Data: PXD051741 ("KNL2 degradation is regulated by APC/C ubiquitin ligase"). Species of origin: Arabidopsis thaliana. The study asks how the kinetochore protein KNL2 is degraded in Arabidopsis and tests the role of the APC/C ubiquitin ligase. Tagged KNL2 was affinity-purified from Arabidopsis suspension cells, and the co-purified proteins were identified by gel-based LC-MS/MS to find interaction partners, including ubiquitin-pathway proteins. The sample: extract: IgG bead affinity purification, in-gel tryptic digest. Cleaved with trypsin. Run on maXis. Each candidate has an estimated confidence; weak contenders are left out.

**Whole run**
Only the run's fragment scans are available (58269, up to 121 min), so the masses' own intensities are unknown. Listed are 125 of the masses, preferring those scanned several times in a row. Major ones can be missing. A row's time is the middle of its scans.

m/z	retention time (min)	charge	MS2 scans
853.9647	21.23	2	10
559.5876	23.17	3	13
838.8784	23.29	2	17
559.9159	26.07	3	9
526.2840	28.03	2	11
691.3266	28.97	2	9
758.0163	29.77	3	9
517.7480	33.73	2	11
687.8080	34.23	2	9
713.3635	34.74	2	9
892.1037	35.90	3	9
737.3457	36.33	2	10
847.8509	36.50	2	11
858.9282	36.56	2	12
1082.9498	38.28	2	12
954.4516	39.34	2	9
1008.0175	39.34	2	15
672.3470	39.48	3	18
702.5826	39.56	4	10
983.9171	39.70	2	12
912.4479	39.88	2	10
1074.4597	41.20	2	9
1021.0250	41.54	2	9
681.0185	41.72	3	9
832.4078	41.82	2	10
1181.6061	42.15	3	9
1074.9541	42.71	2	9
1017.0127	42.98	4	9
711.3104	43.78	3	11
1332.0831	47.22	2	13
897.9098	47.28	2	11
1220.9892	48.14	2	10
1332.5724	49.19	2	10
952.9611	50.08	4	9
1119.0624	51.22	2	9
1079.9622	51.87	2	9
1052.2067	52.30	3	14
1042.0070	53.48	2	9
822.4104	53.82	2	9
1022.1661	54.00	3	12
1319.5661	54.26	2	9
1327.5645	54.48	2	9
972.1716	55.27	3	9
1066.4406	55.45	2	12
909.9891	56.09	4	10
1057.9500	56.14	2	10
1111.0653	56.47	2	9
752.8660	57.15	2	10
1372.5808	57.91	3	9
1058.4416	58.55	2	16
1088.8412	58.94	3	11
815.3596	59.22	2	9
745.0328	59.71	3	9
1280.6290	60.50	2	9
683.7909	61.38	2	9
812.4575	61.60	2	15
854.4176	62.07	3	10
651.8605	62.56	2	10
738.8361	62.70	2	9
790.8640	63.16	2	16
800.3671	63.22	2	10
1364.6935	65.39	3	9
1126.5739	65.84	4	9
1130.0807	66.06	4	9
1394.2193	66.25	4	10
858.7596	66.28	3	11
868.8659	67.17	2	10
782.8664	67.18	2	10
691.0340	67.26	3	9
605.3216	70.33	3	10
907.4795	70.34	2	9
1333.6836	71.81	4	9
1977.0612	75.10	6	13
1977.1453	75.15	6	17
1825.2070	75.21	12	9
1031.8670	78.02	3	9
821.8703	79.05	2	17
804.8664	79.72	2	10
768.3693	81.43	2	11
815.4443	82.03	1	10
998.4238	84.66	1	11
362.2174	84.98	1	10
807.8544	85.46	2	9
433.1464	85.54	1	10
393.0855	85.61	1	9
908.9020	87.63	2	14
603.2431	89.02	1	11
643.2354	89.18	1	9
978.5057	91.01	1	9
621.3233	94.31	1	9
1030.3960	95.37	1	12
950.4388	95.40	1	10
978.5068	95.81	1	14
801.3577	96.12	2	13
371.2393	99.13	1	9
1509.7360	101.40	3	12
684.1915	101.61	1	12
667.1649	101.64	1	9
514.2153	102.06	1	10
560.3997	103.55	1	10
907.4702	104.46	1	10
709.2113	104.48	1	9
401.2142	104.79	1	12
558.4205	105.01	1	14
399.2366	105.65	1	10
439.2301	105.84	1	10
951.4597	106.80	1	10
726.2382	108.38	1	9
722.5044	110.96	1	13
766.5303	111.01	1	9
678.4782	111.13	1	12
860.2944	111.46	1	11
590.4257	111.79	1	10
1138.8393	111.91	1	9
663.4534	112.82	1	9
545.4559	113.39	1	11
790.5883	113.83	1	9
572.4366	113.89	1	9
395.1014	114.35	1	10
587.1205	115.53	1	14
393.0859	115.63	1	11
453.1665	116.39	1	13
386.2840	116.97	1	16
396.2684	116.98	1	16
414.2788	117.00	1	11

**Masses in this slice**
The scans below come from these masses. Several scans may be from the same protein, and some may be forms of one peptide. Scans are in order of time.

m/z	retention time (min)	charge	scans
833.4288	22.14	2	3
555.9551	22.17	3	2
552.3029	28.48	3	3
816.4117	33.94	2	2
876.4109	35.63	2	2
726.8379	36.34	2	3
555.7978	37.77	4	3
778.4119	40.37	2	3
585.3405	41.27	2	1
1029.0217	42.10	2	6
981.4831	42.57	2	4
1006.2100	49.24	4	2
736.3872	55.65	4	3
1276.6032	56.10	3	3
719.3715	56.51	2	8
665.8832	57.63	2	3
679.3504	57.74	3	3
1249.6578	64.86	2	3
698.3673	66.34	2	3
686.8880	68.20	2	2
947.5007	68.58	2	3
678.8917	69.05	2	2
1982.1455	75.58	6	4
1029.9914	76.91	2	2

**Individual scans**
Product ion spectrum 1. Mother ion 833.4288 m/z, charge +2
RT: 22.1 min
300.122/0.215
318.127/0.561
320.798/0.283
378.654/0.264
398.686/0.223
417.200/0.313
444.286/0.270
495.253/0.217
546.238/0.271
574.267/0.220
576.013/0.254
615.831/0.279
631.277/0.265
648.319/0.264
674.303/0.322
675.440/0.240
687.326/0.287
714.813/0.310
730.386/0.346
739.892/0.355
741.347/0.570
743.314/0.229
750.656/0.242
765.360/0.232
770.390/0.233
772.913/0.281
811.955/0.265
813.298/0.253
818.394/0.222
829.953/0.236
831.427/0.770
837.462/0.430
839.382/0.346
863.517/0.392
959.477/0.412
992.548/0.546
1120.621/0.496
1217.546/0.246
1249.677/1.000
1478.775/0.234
Possible identities:
- STEVEQESTTSVLKK (prob. 90%)
Source protein: Protein HLB1 (HLB1, Q9FHY8)
Peak identities:
1249.677	y11
318.127	b3
992.548	y9
1120.621	y10
863.517	y8
730.386	y13-H2O++
674.303	b6
417.200	b4
546.238	b5
675.440	y6
300.122	b3-H2O

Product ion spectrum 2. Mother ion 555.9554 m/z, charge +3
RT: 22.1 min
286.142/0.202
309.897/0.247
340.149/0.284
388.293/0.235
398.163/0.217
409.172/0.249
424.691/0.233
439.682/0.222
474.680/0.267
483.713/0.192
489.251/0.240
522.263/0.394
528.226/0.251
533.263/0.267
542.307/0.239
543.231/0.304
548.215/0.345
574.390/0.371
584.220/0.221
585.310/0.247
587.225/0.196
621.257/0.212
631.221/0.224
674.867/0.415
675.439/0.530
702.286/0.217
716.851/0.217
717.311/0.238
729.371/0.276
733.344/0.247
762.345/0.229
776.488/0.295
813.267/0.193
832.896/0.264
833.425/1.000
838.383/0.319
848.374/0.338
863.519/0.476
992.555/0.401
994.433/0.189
Same neutral mass as scan 1, at another charge and at about the same time. Recurring here: that scan's y6, y8 and y9.
Possible identities:
- STEVEQESTTSVLKK (prob. 99%)
Source protein: Protein HLB1 (HLB1, Q9FHY8)
Peak identities:
833.425	parent++
675.439	y6
863.519	y8
674.867	y12++
992.555	y9
574.390	y5
776.488	y7
528.226	b5-H2O
388.293	y3

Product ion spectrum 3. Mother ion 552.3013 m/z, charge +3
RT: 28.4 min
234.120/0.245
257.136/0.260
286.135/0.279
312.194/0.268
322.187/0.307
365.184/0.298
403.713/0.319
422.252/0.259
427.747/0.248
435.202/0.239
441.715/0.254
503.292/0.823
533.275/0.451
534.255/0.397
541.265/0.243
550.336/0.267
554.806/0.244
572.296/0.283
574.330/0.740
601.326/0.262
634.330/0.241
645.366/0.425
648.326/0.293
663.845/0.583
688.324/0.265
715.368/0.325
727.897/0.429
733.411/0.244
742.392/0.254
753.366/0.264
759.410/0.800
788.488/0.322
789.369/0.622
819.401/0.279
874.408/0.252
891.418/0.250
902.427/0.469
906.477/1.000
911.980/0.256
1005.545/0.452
Possible identities:
- SIKPSHVFNAAGLTGR (prob. 90%)
Source protein: Trifunctional UDP-glucose 4,6-dehydratase/UDP-4-keto-6-deoxy-D-glucose 3,5-epimerase/UDP-4-keto-L-rhamnose-reductase RHM3 (RHM3, Q9LH76)
Peak identities:
906.477	y9
503.292	y5
759.410	y8
574.330	y6
663.845	y13++
1005.545	y10
727.897	y14++
645.366	y7
312.194	b3-NH3

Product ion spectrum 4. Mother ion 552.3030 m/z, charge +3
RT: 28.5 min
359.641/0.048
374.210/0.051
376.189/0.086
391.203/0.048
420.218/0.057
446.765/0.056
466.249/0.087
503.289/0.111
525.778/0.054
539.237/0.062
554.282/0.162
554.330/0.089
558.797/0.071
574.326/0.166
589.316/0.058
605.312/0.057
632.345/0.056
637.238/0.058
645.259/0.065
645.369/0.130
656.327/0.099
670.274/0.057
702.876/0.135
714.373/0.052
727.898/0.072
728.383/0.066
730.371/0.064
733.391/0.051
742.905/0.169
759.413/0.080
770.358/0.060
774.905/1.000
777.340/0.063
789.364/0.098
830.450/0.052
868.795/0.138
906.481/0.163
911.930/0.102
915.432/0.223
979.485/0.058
Same precursor as scan 3 and at about the same time. Shared peaks include that scan's y5, y6, y7, y8, y9 and y14++.
Possible identities:
- SIKPSHVFNAAGLTGR (prob. 90%)
Source protein: Trifunctional UDP-glucose 4,6-dehydratase/UDP-4-keto-6-deoxy-D-glucose 3,5-epimerase/UDP-4-keto-L-rhamnose-reductase RHM3 (RHM3, Q9LH76)
Peak identities:
574.326	y6
906.481	y9
645.369	y7
503.289	y5
759.413	y8
727.898	y14++

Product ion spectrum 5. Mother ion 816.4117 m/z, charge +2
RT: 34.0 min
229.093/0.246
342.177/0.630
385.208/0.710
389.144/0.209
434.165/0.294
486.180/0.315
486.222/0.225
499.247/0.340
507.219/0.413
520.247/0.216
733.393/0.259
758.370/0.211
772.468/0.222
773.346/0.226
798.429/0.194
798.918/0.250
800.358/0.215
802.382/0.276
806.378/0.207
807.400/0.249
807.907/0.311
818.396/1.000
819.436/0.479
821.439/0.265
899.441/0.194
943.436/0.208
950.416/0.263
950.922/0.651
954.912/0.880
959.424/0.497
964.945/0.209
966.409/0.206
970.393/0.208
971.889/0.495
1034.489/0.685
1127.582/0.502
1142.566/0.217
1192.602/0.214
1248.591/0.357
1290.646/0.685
Possible identities:
- NNIYGTHVLLEAC[Carbamidomethyl]K (prob. 90%)
Source protein: Trifunctional UDP-glucose 4,6-dehydratase/UDP-4-keto-6-deoxy-D-glucose 3,5-epimerase/UDP-4-keto-L-rhamnose-reductase RHM3 (RHM3, Q9LH76) (or a close relative)
Peak identities:
1290.646	y11
342.177	b3
1127.582	y10
507.219	y4
807.907	parent-NH3++
733.393	y6
807.400	parent-H2O++
229.093	b2
800.358	b7
899.441	b8

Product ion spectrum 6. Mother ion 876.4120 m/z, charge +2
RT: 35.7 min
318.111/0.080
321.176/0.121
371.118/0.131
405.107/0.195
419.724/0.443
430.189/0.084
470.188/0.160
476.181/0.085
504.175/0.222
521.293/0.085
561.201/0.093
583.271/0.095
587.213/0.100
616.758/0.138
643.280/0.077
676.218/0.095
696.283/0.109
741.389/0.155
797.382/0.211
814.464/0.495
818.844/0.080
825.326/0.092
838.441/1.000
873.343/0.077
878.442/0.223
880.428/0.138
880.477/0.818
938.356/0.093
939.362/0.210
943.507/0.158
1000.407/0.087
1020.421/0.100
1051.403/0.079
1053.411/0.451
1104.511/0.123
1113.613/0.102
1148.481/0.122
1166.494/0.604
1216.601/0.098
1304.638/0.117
Possible identities:
- M[Oxidation]TQDM[Oxidation]GIEPPVSISSK (prob. 90%)
Source protein: Mitochondrial Rho GTPase 1 (MIRO1, Q8RXF8)
Peak identities:
814.464	y8
943.507	y9
321.176	y3
1113.613	y11
938.356	b8
521.293	y5

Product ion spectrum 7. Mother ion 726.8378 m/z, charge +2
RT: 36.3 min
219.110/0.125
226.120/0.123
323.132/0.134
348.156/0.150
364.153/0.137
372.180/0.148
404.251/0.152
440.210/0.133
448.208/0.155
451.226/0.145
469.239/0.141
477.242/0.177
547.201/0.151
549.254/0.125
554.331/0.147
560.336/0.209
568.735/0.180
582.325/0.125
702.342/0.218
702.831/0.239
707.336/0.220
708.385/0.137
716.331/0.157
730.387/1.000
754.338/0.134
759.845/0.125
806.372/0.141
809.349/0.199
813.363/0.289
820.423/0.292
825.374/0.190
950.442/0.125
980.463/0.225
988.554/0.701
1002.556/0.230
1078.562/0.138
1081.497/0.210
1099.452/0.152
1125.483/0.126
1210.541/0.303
Possible identities:
- EIETC[Carbamidomethyl]IEC[Carbamidomethyl]SALK (prob. 90%)
Source protein: Mitochondrial Rho GTPase 1 (MIRO1, Q8RXF8)
Peak identities:
1210.541	y10
820.423	y7
980.463	y8
707.336	y6
1081.497	y9
372.180	b3

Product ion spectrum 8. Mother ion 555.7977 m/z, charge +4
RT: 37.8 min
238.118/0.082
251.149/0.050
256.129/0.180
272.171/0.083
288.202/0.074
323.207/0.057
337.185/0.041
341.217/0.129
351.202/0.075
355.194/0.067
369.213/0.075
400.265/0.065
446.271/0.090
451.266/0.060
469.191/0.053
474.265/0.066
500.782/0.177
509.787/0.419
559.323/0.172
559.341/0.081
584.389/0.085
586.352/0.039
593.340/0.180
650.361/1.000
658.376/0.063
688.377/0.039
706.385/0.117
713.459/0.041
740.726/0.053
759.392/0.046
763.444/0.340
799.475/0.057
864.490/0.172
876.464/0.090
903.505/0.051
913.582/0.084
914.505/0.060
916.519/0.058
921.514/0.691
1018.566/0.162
Possible identities:
- TVLHPTGPLFDQDSQALKPR (prob. 90%)
Source protein: Mitochondrial Rho GTPase 1 (MIRO1, Q8RXF8)
Peak identities:
706.385	b7
876.464	y16-H2O++
584.389	y5
272.171	y2
400.265	y3
914.505	y8
451.266	b4
916.519	b9
799.475	y7
740.726	parent+++
688.377	b7-H2O

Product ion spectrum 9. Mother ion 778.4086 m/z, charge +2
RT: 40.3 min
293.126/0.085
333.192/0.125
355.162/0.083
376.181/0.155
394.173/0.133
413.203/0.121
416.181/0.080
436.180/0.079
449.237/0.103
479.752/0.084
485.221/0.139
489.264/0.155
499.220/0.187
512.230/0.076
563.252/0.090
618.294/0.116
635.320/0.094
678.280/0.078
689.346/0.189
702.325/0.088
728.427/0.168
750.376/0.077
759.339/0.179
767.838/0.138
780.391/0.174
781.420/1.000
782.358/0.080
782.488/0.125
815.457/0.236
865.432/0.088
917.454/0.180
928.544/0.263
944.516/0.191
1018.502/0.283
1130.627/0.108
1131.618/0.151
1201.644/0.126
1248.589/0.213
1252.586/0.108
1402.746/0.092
Possible identities:
- GPAEASVDAVHYVLK (prob. 60%)
Source protein: Phragmoplastin DRP1E (DRP1E, Q9FNX5), if the peptide is right
Peak identities:
944.516	y8
1201.644	y11
1130.627	y10
355.162	b4

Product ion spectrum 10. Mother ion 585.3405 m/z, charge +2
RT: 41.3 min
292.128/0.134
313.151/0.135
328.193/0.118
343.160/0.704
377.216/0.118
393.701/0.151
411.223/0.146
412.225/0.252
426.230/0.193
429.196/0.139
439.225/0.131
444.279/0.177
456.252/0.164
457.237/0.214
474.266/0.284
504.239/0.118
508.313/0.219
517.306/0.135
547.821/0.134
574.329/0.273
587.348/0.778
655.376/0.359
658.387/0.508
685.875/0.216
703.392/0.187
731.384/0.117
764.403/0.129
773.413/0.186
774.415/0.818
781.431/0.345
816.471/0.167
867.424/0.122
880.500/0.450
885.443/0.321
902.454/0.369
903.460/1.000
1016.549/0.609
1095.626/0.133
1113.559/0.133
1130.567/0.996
Possible identities:
- IDEALLAPVTK (prob. 90%)
Source protein: T1B9.16 protein (T1B9.16, Q9SFU8)
Peak identities:
655.376	b6
444.279	y4
429.196	b4

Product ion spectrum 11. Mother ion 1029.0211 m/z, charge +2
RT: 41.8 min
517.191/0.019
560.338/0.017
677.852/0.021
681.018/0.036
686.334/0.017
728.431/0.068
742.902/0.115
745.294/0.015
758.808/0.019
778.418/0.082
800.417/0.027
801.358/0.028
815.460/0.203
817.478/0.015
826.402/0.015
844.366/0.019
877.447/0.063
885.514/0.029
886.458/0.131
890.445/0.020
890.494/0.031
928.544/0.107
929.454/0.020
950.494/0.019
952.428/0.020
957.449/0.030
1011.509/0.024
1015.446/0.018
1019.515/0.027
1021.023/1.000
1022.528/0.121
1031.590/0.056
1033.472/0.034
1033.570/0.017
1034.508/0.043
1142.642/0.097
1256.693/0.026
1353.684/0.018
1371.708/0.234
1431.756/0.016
Possible identities:
- [Gln->pyro-Glu]-QFKAEVSVLSLADMFFNK (prob. 60%)
Source protein: hypothetical protein (AT9943_LOCUS7977, A0A7G2ECM5), if the peptide is right
Peak identities:
1371.708	b13
801.358	y6
800.417	y14++
1256.693	b12
677.852	b13-NH3++
890.445	b16-NH3++
1353.684	b13-H2O
686.334	y5

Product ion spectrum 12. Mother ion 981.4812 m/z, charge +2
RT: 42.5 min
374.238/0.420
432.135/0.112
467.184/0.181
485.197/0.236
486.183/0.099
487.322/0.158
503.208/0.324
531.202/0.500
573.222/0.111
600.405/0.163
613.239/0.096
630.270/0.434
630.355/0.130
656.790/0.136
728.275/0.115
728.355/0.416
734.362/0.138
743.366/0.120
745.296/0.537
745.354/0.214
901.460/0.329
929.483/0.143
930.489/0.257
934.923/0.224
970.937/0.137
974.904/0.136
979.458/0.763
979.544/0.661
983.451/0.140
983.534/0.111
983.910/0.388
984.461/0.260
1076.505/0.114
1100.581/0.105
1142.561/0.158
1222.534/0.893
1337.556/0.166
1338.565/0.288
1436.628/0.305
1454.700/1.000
Possible identities:
- TASESDQDSDNVILIVQK (prob. 60%)
Source protein: Probable methyltransferase PMT1 (At3g23300, Q8H118), if the peptide is right
Peak identities:
374.238	y3
600.405	y5
487.322	y4
573.222	b6-H2O

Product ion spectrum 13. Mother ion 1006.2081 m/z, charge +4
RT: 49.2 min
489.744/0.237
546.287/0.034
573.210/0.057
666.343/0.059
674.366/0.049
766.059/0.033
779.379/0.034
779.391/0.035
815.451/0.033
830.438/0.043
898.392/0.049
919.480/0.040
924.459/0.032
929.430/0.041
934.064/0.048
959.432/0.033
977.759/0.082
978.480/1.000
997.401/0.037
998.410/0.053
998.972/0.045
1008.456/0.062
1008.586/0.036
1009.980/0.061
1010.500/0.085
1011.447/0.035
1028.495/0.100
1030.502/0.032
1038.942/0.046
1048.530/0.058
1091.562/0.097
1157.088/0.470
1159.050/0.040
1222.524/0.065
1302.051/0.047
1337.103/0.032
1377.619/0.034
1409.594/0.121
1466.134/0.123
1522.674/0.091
Possible identities:
- FIHVSTDEVYGETDEDASVGNHEASQLLPTNPYSATK (prob. 90%)
Source protein: Trifunctional UDP-glucose 4,6-dehydratase/UDP-4-keto-6-deoxy-D-glucose 3,5-epimerase/UDP-4-keto-L-rhamnose-reductase RHM3 (RHM3, Q9LH76)
Peak identities:
978.480	y9
489.744	y9++
1466.134	b27++
1409.594	b26++
1028.495	b9
1091.562	y10
1522.674	b28++
977.759	b27+++
666.343	y6
998.410	b18++
1302.051	b24++
1038.942	b19-H2O++
929.430	b8
1377.619	b12
546.287	y10++

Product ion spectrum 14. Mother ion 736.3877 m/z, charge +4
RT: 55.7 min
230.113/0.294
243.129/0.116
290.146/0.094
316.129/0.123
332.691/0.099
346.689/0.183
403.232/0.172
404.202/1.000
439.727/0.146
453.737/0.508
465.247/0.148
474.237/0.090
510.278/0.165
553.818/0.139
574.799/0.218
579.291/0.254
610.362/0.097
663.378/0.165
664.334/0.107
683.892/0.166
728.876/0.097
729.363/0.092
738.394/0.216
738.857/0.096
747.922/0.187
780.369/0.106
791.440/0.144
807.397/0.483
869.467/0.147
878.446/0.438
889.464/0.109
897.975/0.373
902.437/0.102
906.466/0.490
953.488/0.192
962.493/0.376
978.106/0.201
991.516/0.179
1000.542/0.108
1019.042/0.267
Possible identities:
- ALNPIRQTRTSQAEGNTIAIDSELICK (prob. 60%)
Source protein: F22C12.6 (Q9SH68), if the peptide is right
Peak identities:
404.202	y7++
807.397	y7
346.689	y6++
991.516	y9
683.892	b12++
869.467	b16++

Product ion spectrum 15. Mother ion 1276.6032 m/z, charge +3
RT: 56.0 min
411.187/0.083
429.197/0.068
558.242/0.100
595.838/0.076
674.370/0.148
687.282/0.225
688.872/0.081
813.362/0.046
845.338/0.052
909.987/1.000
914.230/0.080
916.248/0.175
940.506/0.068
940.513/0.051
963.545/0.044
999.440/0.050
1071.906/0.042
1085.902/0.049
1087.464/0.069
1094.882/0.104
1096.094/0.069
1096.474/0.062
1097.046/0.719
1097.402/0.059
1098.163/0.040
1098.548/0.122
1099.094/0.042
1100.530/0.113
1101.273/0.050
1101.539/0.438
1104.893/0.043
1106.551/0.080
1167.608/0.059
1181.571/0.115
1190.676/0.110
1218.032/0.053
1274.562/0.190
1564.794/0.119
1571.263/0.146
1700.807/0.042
Possible identities:
- [Acetyl]-ADTVEEPQLQNGAAPAESETEQNPIPEPQLQTEPK (prob. 60%)
Source protein: Protein HLB1 (HLB1, Q9FHY8), if the peptide is right
Peak identities:
687.282	b6
1571.263	y29++
1181.571	y21++
558.242	b5
411.187	b4-H2O
688.872	y12++
940.506	y8
429.197	b4

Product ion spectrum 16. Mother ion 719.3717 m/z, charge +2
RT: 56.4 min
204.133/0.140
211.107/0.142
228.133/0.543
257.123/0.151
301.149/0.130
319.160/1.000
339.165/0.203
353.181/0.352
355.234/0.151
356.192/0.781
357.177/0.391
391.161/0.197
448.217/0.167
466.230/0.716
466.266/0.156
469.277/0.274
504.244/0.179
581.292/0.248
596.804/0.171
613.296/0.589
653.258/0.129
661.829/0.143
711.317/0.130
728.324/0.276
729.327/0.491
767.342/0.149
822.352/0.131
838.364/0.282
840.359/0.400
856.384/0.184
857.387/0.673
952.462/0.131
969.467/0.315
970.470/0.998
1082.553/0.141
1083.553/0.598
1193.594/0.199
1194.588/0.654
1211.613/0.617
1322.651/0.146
Possible identities: unidentified

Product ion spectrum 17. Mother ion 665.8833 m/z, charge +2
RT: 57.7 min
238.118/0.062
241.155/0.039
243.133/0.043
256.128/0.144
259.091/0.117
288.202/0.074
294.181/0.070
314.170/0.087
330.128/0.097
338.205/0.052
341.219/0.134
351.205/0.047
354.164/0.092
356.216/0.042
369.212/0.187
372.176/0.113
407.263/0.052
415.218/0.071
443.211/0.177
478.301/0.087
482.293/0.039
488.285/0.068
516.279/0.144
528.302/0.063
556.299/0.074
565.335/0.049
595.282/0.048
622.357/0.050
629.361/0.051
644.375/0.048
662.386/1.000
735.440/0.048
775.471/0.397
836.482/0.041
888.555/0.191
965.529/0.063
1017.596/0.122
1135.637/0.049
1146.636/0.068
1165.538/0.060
Possible identities:
- LAEELLPSAIFK (prob. 99%)
Source protein: Mitochondrial Rho GTPase 1 (MIRO1, Q8RXF8)
Peak identities:
662.386	y6
775.471	y7
888.555	y8
369.212	LPSA internal
443.211	b4
256.128	PSA internal
516.279	PSAIF internal
1017.596	y9
259.091	EE internal
372.176	EEL internal
330.128	AEE internal
354.164	EEL-H2O internal
314.170	b3
478.301	y4
556.299	b5
415.218	a4
294.181	y2
1146.636	y10
528.302	a5
238.118	PSA-H2O internal
338.205	ELL-H2O internal
407.263	y3
565.335	y5
644.375	y6-H2O
243.133	EL internal
356.216	ELL internal

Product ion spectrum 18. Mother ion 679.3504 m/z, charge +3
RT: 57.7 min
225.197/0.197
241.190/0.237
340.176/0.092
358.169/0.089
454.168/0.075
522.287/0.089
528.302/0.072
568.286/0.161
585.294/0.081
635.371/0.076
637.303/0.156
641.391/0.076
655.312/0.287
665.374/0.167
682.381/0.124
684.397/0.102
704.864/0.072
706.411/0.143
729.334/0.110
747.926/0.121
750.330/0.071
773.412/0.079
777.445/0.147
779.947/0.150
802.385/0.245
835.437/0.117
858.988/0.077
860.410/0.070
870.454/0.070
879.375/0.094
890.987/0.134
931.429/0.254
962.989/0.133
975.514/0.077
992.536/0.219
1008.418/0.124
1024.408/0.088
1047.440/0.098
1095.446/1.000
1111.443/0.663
Possible identities:
- RAPDQSFELTNAAIDFLK (prob. 99%)
Source protein: Mitochondrial Rho GTPase 1 (MIRO1, Q8RXF8)
Peak identities:
655.312	b6
931.429	b8
802.385	b7
992.536	y9
568.286	b5
637.303	b6-H2O
777.445	y7
706.411	y6
522.287	y4
358.169	TNAA internal
975.514	y9-NH3
635.371	y5

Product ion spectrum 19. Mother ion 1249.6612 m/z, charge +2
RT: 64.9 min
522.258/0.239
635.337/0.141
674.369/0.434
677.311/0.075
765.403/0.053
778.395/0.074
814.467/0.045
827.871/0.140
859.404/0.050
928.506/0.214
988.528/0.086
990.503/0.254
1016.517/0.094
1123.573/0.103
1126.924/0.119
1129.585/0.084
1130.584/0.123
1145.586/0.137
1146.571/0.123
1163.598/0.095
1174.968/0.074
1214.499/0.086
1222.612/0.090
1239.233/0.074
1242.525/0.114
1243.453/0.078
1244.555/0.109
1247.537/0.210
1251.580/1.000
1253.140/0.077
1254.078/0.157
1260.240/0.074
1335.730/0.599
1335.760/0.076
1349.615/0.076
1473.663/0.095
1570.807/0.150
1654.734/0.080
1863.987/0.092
Possible identities:
- SSLIVAAATDSFPPNVPPVLPDYK (prob. 90%)
Source protein: Mitochondrial Rho GTPase 1 (MIRO1, Q8RXF8)
Peak identities:
1335.730	y12
522.258	y4
928.506	y8
1570.807	b16
635.337	y5
1145.586	b12-H2O
1163.598	b12
1016.517	b11
1863.987	b19
988.528	a11
814.467	b9

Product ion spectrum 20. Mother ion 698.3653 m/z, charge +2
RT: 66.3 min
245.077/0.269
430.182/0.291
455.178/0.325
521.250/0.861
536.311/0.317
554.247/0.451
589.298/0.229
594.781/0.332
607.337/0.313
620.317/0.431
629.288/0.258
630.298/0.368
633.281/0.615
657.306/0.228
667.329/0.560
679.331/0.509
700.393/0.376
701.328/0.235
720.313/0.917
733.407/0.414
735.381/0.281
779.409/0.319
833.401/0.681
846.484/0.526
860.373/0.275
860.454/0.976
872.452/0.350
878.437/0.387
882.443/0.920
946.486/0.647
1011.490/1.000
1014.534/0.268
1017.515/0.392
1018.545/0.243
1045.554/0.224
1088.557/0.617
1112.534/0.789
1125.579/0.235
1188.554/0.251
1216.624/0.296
Possible identities:
- GILTEFENAVFR (prob. 90%)
Source protein: Exocyst subunit Exo70 family protein (AT9943_LOCUS3864, A0A7G2E4G3)
Peak identities:
1011.490	y8
882.443	y7
1112.534	y9
735.381	y6
589.298	y5-NH3

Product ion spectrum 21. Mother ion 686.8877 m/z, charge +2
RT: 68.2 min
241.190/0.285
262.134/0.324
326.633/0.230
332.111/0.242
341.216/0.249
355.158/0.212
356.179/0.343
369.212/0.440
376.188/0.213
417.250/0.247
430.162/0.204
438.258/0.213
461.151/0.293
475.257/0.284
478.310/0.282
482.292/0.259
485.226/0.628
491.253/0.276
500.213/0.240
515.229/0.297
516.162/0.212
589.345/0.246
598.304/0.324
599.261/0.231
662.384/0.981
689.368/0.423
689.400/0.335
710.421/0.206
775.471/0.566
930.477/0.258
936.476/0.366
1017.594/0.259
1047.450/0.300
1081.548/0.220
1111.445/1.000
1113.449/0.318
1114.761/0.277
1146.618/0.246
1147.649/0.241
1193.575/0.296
Compared with scan 17, the neutral mass is about 42.01 Da heavier. Recurring here: that scan's y4, y6, y7, y9 and y10. Shifted by that mass: that scan's b3 to 356.179, b4 to 485.226, b5 to 598.304.
Possible identities:
- [Acetyl]-LAEELLPSAIFK (prob. 85%)
Source protein: Mitochondrial Rho GTPase 1 (MIRO1, Q8RXF8)
Peak identities:
662.384	y6
485.226	b4
775.471	y7
369.212	LPSA internal
356.179	b3
598.304	b5
478.310	y4
1017.594	y9
1146.618	y10

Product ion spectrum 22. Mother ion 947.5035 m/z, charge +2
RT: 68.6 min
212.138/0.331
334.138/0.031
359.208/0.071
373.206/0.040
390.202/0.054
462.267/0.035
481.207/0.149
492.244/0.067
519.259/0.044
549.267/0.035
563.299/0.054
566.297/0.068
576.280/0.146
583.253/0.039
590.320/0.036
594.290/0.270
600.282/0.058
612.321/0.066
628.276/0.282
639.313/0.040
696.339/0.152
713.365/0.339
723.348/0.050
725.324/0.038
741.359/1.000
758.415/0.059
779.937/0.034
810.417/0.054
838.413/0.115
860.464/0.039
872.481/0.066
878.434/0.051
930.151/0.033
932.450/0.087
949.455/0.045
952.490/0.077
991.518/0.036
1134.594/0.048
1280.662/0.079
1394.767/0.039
Possible identities:
- TSALQLFNFPEAISISR (prob. 90%)
Source protein: Exocyst subunit Exo70 family protein (AT9943_LOCUS3864, A0A7G2E4G3)
Peak identities:
1280.662	y11
872.481	y8
758.415	y7-NH3
373.206	b4
462.267	y4

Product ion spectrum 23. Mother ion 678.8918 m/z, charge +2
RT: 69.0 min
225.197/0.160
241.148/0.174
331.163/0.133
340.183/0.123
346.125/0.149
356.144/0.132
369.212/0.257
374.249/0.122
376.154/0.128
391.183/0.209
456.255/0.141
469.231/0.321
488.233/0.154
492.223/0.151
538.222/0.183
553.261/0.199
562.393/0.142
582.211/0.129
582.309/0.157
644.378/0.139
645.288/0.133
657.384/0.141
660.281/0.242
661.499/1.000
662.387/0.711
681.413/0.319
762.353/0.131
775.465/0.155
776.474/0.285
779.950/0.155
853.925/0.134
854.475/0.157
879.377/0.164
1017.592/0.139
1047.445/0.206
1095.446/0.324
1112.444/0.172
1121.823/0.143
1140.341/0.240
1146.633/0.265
Possible identities:
- [Delta:H(2)C(2)]-LAEELLPSAIFK (prob. 40%)
Source protein: Mitochondrial Rho GTPase 1 (MIRO1, Q8RXF8), if the peptide is right
Peak identities:
662.387	y6
469.231	b4
1146.633	y10
369.212	LPSA internal
582.309	b5
775.465	y7
644.378	y6-H2O
1017.592	y9
340.183	b3

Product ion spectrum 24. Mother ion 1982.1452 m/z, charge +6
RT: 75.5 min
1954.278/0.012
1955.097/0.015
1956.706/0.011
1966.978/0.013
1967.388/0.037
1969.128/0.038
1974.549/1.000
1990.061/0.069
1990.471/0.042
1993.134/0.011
Possible identities: unassigned

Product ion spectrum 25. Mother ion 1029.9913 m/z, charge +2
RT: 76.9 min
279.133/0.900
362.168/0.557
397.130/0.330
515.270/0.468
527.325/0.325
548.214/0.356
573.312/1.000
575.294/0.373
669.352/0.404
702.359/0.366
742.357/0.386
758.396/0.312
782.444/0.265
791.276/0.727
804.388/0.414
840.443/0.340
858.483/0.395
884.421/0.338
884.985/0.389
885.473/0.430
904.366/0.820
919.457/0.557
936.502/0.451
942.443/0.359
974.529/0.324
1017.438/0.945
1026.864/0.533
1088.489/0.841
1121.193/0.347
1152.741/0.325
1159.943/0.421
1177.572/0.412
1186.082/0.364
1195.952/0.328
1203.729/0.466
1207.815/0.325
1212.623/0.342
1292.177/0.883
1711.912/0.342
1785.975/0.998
Possible identities:
- [Acetyl]-M[Oxidation]EDIEDLLAGGVGGAPPGFR (prob. 90%)
Source protein: Threonylcarbamoyladenosine tRNA methylthiotransferase (AXX17_At1g66210, A0A178W906)
Peak identities:
573.312	y5
1017.438	b8
1088.489	b9
904.366	b7
791.276	b6
840.443	y9-NH3
758.396	y8

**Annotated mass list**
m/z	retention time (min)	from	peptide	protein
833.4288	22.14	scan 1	STEVEQESTTSVLKK	HLB1
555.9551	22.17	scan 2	STEVEQESTTSVLKK	HLB1
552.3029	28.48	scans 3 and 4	SIKPSHVFNAAGLTGR	RHM3
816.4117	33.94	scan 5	NNIYGTHVLLEAC[Carbamidomethyl]K	RHM3 (or a close relative)
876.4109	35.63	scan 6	M[Oxidation]TQDM[Oxidation]GIEPPVSISSK	MIRO1
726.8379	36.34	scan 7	EIETC[Carbamidomethyl]IEC[Carbamidomethyl]SALK	MIRO1
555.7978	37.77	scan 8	TVLHPTGPLFDQDSQALKPR	MIRO1
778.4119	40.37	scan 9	GPAEASVDAVHYVLK (uncertain)	DRP1E, if the peptide is right
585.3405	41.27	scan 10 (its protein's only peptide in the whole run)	IDEALLAPVTK	T1B9.16 (rests on one peptide)
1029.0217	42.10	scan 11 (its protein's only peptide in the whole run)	[Gln->pyro-Glu]-QFKAEVSVLSLADMFFNK (uncertain)	hypothetical protein (A0A7G2ECM5), if the peptide is right (rests on one peptide)
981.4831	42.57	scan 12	TASESDQDSDNVILIVQK (uncertain)	At3g23300, if the peptide is right
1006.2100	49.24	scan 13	FIHVSTDEVYGETDEDASVGNHEASQLLPTNPYSATK	RHM3
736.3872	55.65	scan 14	ALNPIRQTRTSQAEGNTIAIDSELICK (uncertain)	F22C12.6 (Q9SH68), if the peptide is right
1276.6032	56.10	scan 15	[Acetyl]-ADTVEEPQLQNGAAPAESETEQNPIPEPQLQTEPK (uncertain)	HLB1, if the peptide is right
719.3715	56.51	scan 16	no label	-
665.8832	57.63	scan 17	LAEELLPSAIFK	MIRO1
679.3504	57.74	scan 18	RAPDQSFELTNAAIDFLK	MIRO1
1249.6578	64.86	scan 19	SSLIVAAATDSFPPNVPPVLPDYK	MIRO1
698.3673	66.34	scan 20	GILTEFENAVFR	Exocyst subunit Exo70 family protein (A0A7G2E4G3)
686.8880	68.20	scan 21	[Acetyl]-LAEELLPSAIFK	MIRO1
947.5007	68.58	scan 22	TSALQLFNFPEAISISR	Exocyst subunit Exo70 family protein (A0A7G2E4G3)
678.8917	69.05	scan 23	[Delta:H(2)C(2)]-LAEELLPSAIFK (only a guess)	MIRO1, if the peptide is right
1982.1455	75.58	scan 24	no label	-
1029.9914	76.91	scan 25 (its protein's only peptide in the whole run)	[Acetyl]-M[Oxidation]EDIEDLLAGGVGGAPPGFR	Threonylcarbamoyladenosine tRNA methylthiotransferase (A0A178W906) (rests on one peptide)

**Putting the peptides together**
- Scans 3, 4, 5 and 13: 3 peptides of Trifunctional UDP-glucose 4,6-dehydratase/UDP-4-keto-6-deoxy-D-glucose 3,5-epimerase/UDP-4-keto-L-rhamnose-reductase RHM3 (RHM3, Q9LH76). These scans cover residues 106-119, 127-163 and 425-440 of its 664 residues. 1 of the peptides could also come from a close relative.
- Scans 6, 7, 8, 17, 18, 19 and 21: 6 peptides of Mitochondrial Rho GTPase 1 (MIRO1, Q8RXF8). These scans cover residues 31-54, 154-165, 179-198, 296-325 and 563-578 of its 648 residues. Scan 23 may belong here too.
- Scans 20 and 22: 2 peptides of Exocyst subunit Exo70 family protein (AT9943_LOCUS3864, A0A7G2E4G3). These scans cover residues 298-314 and 366-377 of its 641 residues.